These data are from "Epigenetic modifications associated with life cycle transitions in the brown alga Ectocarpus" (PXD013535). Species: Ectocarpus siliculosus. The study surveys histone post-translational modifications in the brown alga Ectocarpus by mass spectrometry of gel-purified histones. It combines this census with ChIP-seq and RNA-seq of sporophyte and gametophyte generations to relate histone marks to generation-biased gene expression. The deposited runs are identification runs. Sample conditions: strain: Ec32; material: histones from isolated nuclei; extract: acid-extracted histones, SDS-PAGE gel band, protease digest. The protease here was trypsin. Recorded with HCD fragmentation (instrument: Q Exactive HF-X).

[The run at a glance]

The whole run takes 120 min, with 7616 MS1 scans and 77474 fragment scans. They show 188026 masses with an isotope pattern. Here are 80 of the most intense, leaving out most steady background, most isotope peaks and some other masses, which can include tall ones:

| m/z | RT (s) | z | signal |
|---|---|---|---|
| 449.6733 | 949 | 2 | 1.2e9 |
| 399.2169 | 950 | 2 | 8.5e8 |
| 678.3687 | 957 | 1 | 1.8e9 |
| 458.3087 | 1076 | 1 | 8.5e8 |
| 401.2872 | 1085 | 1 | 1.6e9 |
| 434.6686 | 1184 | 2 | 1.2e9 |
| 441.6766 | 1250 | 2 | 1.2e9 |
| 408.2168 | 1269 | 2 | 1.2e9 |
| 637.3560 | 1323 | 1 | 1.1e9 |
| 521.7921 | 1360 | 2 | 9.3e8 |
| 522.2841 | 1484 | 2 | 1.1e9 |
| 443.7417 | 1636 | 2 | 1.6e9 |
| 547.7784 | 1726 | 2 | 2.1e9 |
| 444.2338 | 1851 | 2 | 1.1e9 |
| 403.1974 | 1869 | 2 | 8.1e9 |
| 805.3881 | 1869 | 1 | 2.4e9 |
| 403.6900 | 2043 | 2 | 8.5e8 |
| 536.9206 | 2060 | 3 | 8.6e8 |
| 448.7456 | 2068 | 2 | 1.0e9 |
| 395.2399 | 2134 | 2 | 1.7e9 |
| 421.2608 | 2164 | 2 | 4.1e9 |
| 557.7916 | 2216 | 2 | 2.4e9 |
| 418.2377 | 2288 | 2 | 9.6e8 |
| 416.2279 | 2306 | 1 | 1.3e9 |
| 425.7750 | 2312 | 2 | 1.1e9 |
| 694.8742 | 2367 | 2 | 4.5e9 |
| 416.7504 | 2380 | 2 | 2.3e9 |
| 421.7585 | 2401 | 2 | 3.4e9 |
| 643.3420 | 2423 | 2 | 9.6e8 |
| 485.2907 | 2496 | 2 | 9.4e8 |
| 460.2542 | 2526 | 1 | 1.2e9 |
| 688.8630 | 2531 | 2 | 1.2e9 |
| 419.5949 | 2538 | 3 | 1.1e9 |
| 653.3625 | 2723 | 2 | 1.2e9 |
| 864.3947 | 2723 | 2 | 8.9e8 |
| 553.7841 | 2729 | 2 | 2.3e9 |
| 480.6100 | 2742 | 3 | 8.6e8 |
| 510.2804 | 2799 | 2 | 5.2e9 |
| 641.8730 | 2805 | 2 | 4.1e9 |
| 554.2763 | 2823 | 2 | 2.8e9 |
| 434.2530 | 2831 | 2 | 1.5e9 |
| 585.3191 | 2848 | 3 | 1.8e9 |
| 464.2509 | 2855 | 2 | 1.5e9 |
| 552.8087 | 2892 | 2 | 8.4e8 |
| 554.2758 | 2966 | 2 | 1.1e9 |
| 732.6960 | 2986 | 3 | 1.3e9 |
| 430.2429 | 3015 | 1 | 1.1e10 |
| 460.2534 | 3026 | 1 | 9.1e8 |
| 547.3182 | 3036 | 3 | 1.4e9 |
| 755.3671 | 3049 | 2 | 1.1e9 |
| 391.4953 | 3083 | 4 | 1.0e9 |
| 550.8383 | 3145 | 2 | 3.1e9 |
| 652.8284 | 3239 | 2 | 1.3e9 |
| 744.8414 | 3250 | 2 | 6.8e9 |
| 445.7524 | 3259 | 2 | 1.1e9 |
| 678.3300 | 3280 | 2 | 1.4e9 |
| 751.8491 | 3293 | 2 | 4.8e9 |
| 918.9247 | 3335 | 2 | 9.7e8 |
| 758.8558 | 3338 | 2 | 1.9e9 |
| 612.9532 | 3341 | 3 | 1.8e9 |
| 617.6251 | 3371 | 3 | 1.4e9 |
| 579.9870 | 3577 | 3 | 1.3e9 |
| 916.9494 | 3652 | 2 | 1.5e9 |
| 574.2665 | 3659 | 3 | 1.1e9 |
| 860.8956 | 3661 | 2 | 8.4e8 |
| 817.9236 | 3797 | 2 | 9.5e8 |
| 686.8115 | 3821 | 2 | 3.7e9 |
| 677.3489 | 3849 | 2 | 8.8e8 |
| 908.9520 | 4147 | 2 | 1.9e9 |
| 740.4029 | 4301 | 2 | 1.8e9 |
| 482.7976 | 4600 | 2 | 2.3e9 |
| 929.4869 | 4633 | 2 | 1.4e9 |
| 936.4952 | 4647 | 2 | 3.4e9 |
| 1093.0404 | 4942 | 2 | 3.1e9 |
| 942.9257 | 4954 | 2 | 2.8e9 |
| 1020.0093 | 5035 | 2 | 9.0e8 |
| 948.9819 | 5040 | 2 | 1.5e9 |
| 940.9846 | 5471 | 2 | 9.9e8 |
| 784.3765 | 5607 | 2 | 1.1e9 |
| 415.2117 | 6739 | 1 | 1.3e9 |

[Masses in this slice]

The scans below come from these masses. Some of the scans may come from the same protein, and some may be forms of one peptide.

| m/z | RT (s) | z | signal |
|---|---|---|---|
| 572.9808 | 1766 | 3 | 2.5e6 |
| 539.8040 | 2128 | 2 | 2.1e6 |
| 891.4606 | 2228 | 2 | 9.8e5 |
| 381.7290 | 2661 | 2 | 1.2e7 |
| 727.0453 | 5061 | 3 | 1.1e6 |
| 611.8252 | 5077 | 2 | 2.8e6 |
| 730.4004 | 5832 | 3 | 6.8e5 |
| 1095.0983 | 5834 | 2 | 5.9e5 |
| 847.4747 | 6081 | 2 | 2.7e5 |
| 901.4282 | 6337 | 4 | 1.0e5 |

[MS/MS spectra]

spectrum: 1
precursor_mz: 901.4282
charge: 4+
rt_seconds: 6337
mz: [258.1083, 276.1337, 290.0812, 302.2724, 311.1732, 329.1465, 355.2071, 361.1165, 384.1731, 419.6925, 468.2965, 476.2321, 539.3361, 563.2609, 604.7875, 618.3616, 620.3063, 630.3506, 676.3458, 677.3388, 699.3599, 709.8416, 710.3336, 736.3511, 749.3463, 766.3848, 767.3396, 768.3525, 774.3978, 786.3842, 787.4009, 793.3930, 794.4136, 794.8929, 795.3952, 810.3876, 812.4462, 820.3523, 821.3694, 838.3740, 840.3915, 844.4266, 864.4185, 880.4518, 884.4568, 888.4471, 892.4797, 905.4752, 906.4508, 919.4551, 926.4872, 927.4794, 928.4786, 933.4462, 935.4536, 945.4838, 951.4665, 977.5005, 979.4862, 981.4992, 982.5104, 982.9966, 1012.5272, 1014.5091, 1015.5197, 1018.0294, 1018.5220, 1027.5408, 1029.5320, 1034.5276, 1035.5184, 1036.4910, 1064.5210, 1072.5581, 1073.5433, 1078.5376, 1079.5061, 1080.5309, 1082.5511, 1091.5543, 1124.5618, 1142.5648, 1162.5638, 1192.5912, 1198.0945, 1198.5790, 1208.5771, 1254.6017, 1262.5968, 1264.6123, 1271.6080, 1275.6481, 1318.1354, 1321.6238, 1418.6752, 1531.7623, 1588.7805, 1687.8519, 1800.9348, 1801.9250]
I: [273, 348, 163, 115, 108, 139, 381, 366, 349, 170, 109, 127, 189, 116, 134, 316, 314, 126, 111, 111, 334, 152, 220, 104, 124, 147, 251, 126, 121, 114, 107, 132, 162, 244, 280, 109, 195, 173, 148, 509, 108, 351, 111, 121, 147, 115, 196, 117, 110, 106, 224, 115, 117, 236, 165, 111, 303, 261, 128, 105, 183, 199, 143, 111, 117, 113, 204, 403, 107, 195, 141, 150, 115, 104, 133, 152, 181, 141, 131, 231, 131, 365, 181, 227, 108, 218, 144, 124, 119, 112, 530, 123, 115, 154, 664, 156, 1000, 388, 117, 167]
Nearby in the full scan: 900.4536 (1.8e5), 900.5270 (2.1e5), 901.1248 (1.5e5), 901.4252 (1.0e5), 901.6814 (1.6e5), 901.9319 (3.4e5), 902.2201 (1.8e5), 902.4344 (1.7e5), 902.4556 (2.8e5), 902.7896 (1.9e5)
Proposed peptide: not identified
Several fragments fit a peptide of similar m/z: AVSTNAVDGLVGADIETGGPFDPLGFGK, charge 3, m/z 902.12; its peaks: y6 618.3616, y8 880.4518, b10 928.4786, b11 1027.5408, y10 1034.5276, y11 1091.5543

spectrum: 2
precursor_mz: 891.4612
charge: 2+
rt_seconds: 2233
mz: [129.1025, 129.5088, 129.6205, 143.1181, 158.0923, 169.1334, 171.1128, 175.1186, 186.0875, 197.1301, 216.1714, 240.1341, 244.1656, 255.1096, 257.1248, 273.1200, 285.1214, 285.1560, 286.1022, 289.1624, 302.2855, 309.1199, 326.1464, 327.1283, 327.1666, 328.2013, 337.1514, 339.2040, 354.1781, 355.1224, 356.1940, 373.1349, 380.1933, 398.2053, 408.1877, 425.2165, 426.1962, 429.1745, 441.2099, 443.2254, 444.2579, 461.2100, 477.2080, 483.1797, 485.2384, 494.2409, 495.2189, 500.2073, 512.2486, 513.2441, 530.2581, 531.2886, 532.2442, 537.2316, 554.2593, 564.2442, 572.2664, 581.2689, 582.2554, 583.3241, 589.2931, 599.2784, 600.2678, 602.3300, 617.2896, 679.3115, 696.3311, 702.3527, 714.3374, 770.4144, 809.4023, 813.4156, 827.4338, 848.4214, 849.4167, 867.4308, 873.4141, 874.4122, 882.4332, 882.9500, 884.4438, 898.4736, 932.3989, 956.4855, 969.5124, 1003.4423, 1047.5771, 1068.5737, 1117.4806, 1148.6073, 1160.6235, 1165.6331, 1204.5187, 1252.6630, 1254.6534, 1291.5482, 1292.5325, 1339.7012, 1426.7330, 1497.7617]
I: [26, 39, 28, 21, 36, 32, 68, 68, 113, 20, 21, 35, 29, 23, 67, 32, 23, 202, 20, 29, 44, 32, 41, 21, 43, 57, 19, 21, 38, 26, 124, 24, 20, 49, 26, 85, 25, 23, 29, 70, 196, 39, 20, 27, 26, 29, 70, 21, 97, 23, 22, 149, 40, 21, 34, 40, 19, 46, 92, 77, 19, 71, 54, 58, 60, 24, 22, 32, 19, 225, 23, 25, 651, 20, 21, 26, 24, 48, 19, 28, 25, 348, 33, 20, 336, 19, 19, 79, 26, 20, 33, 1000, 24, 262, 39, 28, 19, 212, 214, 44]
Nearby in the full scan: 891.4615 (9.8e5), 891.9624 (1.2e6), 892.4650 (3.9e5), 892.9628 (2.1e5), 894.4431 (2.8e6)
Proposed peptide: VANASSSPVAAGPAASPATR, probability 0.99
Protein: Uncharacterized protein (Esi_0103_0028, D8LCF3)
Peak annotations:
- 143.1181: a2
- 158.0923: y1-NH3
- 169.1334: internal PV-CO
- 171.1128: b2
- 175.1186: y1
- 186.0875: internal AN
- 197.1301: internal PV
- 240.1341: internal PAA
- 255.1096: internal NAS-H2O
- 257.1248: internal ANA
- 273.1200: internal NAS
- 285.1560: b3
- 327.1666: internal PAAS
- 339.2040: internal PVAA
- 356.1940: b4
- 425.2165: b5-H2O
- 426.1962: b5-NH3
- 443.2254: b5
- 444.2579: y4
- 512.2486: b6-H2O
- 530.2581: b6
- 531.2886: y5
- 583.3241: y13(2+)
- 589.2931: a7
- 599.2784: b7-H2O
- 600.2678: b7-NH3
- 602.3300: y6
- 617.2896: b7
- 696.3311: b8-H2O
- 714.3374: b8
- 770.4144: y8
- 813.4156: b9
- 827.4338: y9
- 867.4308: b10-NH3
- 882.9500: parent-NH3(2+)
- 884.4438: b10
- 898.4736: y10
- 969.5124: y11
- 1068.5737: y12
- 1148.6073: y13-NH3
- 1165.6331: y13
- 1252.6630: y14
- 1339.7012: y15
- 1426.7330: y16
- 1497.7617: y17

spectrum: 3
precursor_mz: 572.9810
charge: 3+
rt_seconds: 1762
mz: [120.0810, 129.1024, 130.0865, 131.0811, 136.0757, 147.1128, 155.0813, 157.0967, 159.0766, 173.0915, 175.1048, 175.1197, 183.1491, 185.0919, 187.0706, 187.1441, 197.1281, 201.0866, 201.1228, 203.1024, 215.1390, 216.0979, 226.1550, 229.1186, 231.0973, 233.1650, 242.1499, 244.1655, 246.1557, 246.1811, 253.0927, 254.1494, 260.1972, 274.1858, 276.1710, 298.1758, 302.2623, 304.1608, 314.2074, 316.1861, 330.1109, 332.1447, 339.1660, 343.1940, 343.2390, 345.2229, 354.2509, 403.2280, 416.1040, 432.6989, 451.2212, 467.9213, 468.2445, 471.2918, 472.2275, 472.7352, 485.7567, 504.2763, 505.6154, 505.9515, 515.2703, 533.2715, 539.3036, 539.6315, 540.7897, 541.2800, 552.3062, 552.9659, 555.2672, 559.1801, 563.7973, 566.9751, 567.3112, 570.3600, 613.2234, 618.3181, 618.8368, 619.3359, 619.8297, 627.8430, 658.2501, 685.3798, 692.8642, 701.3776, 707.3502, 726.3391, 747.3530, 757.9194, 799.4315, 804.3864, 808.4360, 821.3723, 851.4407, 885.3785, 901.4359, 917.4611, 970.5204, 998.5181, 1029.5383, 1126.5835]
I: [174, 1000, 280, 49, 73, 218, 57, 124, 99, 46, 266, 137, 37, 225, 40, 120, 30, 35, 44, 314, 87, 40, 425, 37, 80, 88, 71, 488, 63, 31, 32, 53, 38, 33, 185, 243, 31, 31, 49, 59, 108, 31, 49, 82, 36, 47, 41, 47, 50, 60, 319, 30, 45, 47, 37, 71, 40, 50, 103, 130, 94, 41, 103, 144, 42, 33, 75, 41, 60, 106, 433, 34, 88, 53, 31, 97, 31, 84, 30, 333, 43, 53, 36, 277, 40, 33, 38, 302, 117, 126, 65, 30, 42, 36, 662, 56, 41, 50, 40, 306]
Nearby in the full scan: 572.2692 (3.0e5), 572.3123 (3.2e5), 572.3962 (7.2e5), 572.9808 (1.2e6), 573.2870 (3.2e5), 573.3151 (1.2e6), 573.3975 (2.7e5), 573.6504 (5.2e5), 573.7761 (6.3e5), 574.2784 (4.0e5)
Proposed peptide: TTLFKPKPGENTVER, probability 0.99
Protein: Heat shock protein 70 (Hsp, D7FKB7)
Peak annotations:
- 120.0810: immonium F
- 155.0813: internal PG
- 159.0766: internal GE-CO
- 175.1048: a2
- 175.1197: y1
- 185.0919: b2-H2O
- 187.0706: internal GE
- 187.1441: internal TL-CO
- 197.1281: internal TL-H2O
- 201.1228: internal TV
- 203.1024: b2
- 215.1390: internal TL
- 216.0979: internal NT
- 226.1550: internal KP
- 229.1186: internal VE
- 276.1710: internal FK
- 298.1758: b3-H2O
- 304.1608: y2
- 316.1861: b3
- 354.2509: internal KPK
- 403.2280: y3
- 451.2212: y8(2+)
- 467.9213: y12(3+)
- 504.2763: y4
- 505.6154: y13(3+)
- 505.9515: y13(3+) isotope
- 515.2703: y9(2+)
- 563.7973: y10(2+)
- 566.9751: parent-H2O(3+)
- 618.3181: y5
- 618.8368: y11-H2O(2+)
- 619.3359: y11-NH3(2+)
- 627.8430: y11(2+)
- 692.8642: y12-NH3(2+)
- 701.3776: y12(2+)
- 757.9194: y13(2+)
- 799.4315: y14-H2O(2+)
- 804.3864: y7
- 808.4360: y14(2+)
- 901.4359: y8
- 1029.5383: y9
- 1126.5835: y10

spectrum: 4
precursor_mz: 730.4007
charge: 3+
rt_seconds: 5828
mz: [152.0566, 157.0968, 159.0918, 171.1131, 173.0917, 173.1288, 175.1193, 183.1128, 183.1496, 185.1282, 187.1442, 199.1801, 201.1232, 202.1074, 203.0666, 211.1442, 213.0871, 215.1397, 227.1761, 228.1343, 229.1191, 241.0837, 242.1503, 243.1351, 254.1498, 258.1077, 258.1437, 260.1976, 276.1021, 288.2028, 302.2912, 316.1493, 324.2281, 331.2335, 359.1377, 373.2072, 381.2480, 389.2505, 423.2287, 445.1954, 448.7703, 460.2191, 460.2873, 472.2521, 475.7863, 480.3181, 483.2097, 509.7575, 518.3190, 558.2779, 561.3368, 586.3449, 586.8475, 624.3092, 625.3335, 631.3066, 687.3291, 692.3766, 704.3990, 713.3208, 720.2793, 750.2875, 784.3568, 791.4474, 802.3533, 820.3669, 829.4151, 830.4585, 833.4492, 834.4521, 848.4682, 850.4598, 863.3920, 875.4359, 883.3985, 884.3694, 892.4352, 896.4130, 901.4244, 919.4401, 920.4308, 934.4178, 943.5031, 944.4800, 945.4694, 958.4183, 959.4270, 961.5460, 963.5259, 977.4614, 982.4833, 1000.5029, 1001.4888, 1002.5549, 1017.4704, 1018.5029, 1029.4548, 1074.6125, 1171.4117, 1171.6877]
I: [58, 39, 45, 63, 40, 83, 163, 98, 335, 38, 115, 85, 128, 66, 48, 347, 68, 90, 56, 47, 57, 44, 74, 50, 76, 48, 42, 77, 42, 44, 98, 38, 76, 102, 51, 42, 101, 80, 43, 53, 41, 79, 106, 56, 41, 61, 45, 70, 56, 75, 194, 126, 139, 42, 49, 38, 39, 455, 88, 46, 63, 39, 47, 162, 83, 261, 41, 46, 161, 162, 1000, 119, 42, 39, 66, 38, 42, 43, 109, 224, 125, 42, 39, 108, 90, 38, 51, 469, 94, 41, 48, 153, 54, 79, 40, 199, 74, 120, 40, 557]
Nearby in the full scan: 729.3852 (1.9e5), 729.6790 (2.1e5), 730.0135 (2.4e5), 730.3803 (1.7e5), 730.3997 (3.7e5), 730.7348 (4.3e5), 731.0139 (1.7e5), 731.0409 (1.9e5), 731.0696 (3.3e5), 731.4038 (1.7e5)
Proposed peptide: VTATSTSGDVVPLLGVMTATLR, probability 0.99
Protein: Heat shock protein 70 (Hsp, D7FKB7)
Peak annotations:
- 157.0968: internal GV
- 171.1131: internal LG
- 173.0917: internal TA
- 173.1288: a2
- 175.1193: y1
- 183.1128: b2-H2O
- 183.1496: internal PL-CO
- 187.1442: internal TL-CO
- 199.1801: internal LL-CO
- 201.1232: b2
- 211.1442: internal PL
- 215.1397: internal TL
- 227.1761: internal LL
- 254.1498: b3-H2O
- 288.2028: y2
- 324.2281: internal PLL
- 373.2072: b4
- 381.2480: internal PLLG
- 389.2505: y3
- 460.2873: y4
- 480.3181: internal PLLGV
- 561.3368: y5
- 586.3449: y11(2+)
- 586.8475: y11(2+) isotope
- 687.3291: b8-H2O
- 692.3766: y6
- 791.4474: y7
- 802.3533: b9-H2O
- 820.3669: b9
- 830.4585: y8-H2O
- 848.4682: y8
- 901.4244: b10-H2O
- 919.4401: b10
- 961.5460: y9
- 1000.5029: b11-H2O
- 1018.5029: b11
- 1171.6877: y11

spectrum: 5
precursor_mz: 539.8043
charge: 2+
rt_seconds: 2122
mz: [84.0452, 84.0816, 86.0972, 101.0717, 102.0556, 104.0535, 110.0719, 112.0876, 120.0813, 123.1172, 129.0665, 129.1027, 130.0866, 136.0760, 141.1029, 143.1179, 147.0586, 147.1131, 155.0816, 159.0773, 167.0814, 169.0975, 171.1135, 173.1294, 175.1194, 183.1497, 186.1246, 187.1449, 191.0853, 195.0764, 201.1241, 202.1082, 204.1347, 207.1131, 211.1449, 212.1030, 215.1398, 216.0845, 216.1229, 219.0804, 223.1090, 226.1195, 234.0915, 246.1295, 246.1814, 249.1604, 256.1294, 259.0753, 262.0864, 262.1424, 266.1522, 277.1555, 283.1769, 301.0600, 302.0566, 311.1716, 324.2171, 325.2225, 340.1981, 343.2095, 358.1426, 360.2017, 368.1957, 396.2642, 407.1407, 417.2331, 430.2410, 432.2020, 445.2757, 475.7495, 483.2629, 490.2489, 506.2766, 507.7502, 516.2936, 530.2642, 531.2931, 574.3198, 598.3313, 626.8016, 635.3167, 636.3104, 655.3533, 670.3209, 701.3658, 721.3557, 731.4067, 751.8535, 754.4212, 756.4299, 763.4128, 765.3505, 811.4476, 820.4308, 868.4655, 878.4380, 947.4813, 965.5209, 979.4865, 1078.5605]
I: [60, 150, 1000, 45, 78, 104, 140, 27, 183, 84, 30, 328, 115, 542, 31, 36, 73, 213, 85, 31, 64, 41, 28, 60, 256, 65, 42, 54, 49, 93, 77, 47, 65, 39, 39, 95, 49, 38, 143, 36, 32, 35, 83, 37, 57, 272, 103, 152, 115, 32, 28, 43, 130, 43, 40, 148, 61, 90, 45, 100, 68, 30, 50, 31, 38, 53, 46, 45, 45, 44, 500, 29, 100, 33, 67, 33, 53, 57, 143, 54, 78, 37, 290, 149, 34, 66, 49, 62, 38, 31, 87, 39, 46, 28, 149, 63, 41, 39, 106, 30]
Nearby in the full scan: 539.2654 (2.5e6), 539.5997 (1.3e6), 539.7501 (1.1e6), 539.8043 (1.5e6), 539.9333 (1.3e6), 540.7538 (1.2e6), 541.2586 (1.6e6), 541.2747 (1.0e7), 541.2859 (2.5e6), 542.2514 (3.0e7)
Proposed peptide: IPGGVGPAPSAR, probability 0.99
Protein: Heat shock protein 70 (Hsp, D7FKB7)
Peak annotations:
- 86.0972: immonium L/I
- 112.0876: immonium R-NH3
- 175.1194: y1
- 183.1497: a2
- 211.1449: b2
- 212.1030: internal PGG
- 226.1195: internal GPA
- 256.1294: internal APS
- 266.1522: internal PAP
- 311.1716: internal PGGV
- 368.1957: internal PGGVG
- 430.2410: y4
- 483.2629: y11(2+)
- 531.2931: parent-NH3(2+)
- 598.3313: y6
- 655.3533: y7
- 754.4212: y8
- 811.4476: y9
- 868.4655: y10
- 965.5209: y11

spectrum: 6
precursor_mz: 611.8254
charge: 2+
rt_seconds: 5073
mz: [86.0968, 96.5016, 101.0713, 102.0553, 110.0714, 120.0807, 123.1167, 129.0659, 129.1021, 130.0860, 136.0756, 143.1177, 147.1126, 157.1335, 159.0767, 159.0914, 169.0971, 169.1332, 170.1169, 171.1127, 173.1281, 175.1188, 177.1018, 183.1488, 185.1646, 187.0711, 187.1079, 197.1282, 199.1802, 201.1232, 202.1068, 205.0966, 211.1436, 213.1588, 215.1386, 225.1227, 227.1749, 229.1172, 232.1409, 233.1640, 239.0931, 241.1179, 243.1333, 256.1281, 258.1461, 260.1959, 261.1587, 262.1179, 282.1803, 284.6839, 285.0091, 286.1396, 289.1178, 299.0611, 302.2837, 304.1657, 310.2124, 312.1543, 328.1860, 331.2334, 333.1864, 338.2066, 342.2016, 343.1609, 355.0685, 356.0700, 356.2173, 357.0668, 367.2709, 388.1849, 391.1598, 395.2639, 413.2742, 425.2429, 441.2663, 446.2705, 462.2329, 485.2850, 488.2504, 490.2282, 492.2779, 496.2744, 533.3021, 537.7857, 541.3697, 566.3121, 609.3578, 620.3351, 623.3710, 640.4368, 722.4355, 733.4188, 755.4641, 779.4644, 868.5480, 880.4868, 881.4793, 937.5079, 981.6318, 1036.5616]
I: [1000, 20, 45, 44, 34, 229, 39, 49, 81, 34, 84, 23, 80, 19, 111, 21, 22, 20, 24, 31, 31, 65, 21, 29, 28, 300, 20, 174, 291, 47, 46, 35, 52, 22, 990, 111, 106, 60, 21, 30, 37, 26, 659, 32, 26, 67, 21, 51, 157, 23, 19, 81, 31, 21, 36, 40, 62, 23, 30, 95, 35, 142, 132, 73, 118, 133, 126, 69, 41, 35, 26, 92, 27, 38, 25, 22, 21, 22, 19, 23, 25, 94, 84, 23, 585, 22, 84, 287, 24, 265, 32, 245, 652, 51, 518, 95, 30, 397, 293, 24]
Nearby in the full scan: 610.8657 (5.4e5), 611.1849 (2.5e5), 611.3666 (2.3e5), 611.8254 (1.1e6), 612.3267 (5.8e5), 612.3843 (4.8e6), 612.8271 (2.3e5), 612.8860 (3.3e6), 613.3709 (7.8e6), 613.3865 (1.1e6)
Proposed peptide: DAVGFLSSLTGR, probability 0.99
Protein: Heat shock protein 70 (Hsp, D7FKB7)
Peak annotations:
- 86.0968: immonium L/I
- 120.0807: immonium F
- 159.0767: a2
- 175.1188: y1
- 187.0711: b2
- 232.1409: y2
- 258.1461: a3
- 286.1396: b3
- 304.1657: internal VGF
- 333.1864: y3
- 343.1609: b4
- 446.2705: y4
- 462.2329: a5
- 490.2282: b5
- 533.3021: y5
- 620.3351: y6
- 733.4188: y7
- 880.4868: y8
- 937.5079: y9
Likely co-fragmented peptide: EIIIDVPLALK, charge 2, m/z 612.38; its peaks: y1 147.1126, b2 243.1333, y2 260.1959, y3 331.2334, b3 356.2173, y5 541.3697, y6 640.4368, y7 755.4641, y8 868.5480, y9 981.6318

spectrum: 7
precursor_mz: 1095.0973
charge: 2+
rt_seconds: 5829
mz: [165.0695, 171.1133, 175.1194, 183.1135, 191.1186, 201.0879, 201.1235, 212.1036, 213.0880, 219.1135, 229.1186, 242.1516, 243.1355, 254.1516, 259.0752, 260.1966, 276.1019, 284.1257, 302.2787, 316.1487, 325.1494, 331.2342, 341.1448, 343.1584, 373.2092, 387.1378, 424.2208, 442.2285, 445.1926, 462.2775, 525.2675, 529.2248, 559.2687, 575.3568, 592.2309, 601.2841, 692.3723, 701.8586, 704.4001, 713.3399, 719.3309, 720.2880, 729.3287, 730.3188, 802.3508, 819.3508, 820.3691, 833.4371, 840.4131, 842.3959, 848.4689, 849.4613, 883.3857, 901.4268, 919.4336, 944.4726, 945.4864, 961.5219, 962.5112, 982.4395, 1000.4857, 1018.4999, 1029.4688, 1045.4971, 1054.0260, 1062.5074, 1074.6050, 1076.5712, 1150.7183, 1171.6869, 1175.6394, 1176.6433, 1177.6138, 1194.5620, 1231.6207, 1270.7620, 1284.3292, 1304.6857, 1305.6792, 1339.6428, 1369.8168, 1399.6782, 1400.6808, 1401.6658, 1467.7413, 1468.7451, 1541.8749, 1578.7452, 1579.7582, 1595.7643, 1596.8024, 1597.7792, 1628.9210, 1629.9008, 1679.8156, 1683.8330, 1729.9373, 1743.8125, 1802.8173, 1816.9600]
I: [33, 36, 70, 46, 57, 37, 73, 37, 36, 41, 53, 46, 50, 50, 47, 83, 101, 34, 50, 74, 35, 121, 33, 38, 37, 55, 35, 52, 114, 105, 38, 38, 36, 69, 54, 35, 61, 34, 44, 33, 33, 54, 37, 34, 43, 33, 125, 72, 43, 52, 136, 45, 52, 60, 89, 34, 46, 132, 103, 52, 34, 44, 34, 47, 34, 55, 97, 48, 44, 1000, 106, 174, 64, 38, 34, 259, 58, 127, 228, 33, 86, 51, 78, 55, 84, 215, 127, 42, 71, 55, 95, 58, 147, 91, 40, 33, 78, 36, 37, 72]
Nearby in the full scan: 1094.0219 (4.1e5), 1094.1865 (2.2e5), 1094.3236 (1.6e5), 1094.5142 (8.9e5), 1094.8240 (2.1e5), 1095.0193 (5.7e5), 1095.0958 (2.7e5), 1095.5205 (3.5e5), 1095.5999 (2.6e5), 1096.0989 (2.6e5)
The same neutral mass as scan 4, at another charge and at about the same time. Shared peaks include scan 4's b4, b9, b10, b11, y1, y6, y8 and y11.
Proposed peptide: VTATSTSGDVVPLLGVMTATLR, probability 0.99
Protein: Heat shock protein 70 (Hsp, D7FKB7)
Peak annotations:
- 175.1194: y1
- 183.1135: b2-H2O
- 201.1235: b2
- 254.1516: b3-H2O
- 373.2092: b4
- 442.2285: b5-H2O
- 692.3723: y6
- 802.3508: b9-H2O
- 820.3691: b9
- 848.4689: y8
- 901.4268: b10-H2O
- 919.4336: b10
- 1000.4857: b11-H2O
- 1018.4999: b11
- 1171.6869: y11
- 1270.7620: y12
- 1369.8168: y13
- 1541.8749: y15
- 1628.9210: y16
- 1729.9373: b18
- 1816.9600: y18

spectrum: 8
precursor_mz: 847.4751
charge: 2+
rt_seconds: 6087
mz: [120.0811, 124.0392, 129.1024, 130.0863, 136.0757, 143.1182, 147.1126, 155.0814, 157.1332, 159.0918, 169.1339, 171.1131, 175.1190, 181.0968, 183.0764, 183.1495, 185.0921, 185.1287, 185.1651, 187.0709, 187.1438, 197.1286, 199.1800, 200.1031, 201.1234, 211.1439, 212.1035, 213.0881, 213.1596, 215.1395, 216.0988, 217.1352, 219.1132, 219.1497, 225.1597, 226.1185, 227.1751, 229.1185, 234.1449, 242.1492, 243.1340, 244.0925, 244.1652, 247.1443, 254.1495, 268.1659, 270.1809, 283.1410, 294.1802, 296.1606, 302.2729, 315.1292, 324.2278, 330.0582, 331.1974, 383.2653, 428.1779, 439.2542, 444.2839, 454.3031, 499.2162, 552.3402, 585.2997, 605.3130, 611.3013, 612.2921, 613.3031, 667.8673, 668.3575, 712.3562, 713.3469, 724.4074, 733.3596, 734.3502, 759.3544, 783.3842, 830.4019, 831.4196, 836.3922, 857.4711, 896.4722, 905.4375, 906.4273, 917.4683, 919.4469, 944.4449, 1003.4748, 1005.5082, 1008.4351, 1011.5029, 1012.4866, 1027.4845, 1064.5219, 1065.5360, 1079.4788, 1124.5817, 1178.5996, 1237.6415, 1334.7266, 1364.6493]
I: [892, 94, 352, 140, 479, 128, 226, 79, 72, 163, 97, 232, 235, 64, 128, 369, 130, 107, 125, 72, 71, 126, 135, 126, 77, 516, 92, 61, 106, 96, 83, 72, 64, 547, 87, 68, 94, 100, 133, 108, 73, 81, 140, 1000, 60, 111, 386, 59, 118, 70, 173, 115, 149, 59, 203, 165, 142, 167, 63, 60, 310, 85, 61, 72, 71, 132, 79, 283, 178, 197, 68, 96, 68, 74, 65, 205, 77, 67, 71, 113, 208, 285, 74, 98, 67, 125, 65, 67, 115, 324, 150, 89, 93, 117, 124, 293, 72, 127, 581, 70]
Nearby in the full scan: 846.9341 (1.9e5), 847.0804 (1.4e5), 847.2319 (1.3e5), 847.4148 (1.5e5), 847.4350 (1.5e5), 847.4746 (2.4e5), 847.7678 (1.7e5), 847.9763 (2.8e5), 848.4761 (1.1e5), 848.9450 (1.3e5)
Proposed peptide: VFLPLIDLATSTEFK, probability 0.99
Protein: NF-X1 finger and helicase domain protein, putative (Esi_0011_0190, D8LCR9)
Peak annotations:
- 120.0811: immonium F
- 129.1024: y1-H2O
- 130.0863: y1-NH3
- 147.1126: y1
- 219.1497: a2
- 247.1443: b2
- 294.1802: y2
- 324.2278: internal LPL
- 439.2542: internal PLID
- 552.3402: internal PLIDL
- 611.3013: y5
- 667.8673: y12(2+)
- 712.3562: y6
- 724.4074: y13(2+)
- 783.3842: y7
- 896.4722: y8
- 1011.5029: y9
- 1124.5817: y10
- 1334.7266: y12

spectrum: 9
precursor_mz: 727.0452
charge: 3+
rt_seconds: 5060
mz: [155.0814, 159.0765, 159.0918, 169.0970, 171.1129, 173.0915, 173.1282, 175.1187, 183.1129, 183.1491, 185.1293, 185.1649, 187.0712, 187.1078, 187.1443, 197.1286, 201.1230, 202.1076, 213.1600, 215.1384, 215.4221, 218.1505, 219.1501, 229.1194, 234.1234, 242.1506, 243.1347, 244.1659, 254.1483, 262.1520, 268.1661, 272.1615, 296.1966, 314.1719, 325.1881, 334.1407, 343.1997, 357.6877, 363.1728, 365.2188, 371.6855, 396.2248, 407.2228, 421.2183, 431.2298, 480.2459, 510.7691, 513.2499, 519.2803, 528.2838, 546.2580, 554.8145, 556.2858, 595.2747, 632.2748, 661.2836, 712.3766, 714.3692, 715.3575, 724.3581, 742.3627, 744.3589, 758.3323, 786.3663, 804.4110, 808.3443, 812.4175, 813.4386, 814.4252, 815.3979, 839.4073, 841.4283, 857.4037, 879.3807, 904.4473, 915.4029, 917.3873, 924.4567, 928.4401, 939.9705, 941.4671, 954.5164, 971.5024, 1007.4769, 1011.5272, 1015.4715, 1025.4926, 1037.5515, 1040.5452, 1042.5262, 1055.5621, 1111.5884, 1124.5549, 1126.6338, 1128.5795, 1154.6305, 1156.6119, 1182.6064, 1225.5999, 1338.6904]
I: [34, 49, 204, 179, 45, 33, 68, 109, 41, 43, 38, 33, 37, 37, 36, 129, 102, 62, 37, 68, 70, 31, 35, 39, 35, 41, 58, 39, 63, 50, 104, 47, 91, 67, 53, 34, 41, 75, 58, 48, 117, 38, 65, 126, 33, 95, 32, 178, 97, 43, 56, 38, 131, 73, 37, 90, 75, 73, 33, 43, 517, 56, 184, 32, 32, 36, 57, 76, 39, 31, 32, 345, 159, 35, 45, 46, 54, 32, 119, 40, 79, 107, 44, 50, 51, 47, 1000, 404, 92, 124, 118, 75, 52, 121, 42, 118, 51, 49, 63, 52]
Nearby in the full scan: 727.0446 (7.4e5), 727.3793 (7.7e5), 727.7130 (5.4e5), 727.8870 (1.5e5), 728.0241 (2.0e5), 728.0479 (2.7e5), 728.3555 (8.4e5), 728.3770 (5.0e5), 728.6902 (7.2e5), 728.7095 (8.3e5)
Proposed peptide: ARDVNWVLTVPAVYDDFAK, probability 0.99
Protein: Heat shock protein 70 (Hsp, D7FKB7)
Peak annotations:
- 159.0918: immonium W
- 169.0970: internal PA
- 171.1129: internal AV
- 183.1129: y3(2+)
- 185.1649: internal VL-CO
- 187.1443: internal LT-CO
- 197.1286: internal VP
- 201.1230: y2-NH3
- 213.1600: internal VL
- 215.1384: internal LT
- 218.1505: y2
- 268.1661: internal VPA
- 334.1407: internal DFA
- 363.1728: b6-NH3(2+)
- 365.2188: y3
- 371.6855: b6(2+)
- 421.2183: b7(2+)
- 431.2298: internal PAVY
- 480.2459: y4
- 513.2499: y9(2+)
- 519.2803: b9-H2O(2+)
- 528.2838: b9(2+)
- 546.2580: internal PAVYD
- 556.2858: b5
- 595.2747: y5
- 661.2836: internal PAVYDD
- 714.3692: a6
- 724.3581: b6-H2O
- 742.3627: b6
- 758.3323: y6
- 812.4175: y14(2+)
- 813.4386: a7
- 841.4283: b7
- 857.4037: y7
- 928.4401: y8
- 954.5164: b8
- 1007.4769: y9-H2O
- 1025.4926: y9
- 1037.5515: b9-H2O
- 1055.5621: b9
- 1124.5549: y10
- 1126.6338: a10
- 1154.6305: b10
- 1225.5999: y11
- 1338.6904: y12

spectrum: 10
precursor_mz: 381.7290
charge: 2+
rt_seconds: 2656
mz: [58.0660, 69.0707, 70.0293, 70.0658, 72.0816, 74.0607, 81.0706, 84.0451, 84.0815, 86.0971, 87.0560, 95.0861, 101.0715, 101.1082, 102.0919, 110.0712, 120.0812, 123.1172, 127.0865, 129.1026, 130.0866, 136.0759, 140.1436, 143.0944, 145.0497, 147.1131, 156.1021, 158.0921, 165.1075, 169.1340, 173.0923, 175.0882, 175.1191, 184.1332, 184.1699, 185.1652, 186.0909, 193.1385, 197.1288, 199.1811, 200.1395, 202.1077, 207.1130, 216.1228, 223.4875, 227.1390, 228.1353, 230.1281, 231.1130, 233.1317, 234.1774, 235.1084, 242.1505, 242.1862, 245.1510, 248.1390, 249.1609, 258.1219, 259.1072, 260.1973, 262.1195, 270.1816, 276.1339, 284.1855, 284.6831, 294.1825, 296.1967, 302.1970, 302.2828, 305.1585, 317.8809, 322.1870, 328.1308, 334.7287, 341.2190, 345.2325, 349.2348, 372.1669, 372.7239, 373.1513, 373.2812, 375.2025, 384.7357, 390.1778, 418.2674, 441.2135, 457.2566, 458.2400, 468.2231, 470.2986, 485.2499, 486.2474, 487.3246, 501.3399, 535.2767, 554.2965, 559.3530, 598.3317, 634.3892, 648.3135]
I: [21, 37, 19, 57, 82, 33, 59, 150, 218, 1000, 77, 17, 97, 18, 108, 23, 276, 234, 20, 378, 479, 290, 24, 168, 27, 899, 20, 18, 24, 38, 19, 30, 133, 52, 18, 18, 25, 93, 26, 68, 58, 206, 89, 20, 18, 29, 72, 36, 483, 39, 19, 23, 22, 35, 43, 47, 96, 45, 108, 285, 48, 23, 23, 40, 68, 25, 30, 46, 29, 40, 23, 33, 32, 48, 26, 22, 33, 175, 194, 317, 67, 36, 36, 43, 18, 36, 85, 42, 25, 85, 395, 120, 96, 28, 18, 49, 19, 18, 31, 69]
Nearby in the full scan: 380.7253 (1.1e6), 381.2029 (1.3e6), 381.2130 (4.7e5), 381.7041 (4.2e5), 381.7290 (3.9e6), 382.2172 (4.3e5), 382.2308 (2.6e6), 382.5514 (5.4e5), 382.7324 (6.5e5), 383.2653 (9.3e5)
Proposed peptide: no confident match

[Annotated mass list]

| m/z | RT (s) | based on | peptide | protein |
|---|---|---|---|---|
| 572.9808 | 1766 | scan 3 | TTLFKPKPGENTVER | Hsp |
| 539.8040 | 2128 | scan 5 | IPGGVGPAPSAR | Hsp |
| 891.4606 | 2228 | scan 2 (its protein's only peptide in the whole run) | VANASSSPVAAGPAASPATR | Uncharacterized protein (D8LCF3) (rests on one peptide) |
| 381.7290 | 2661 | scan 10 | unassigned | - |
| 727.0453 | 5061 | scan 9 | ARDVNWVLTVPAVYDDFAK | Hsp |
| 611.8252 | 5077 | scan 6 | DAVGFLSSLTGR | Hsp |
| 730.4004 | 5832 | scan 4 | VTATSTSGDVVPLLGVMTATLR | Hsp |
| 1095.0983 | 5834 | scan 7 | VTATSTSGDVVPLLGVMTATLR | Hsp |
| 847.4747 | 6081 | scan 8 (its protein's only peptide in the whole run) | VFLPLIDLATSTEFK | NF-X1 finger and helicase domain protein, putative (D8LCR9) (rests on one peptide) |
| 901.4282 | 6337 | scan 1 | unassigned | - |

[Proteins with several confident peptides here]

- Scans 3, 4, 5, 6, 7 and 9: 5 peptides of Heat shock protein 70 (Hsp, D7FKB7). These scans cover residues 130-141, 193-229, 234-245 and 249-267 of its 707 residues.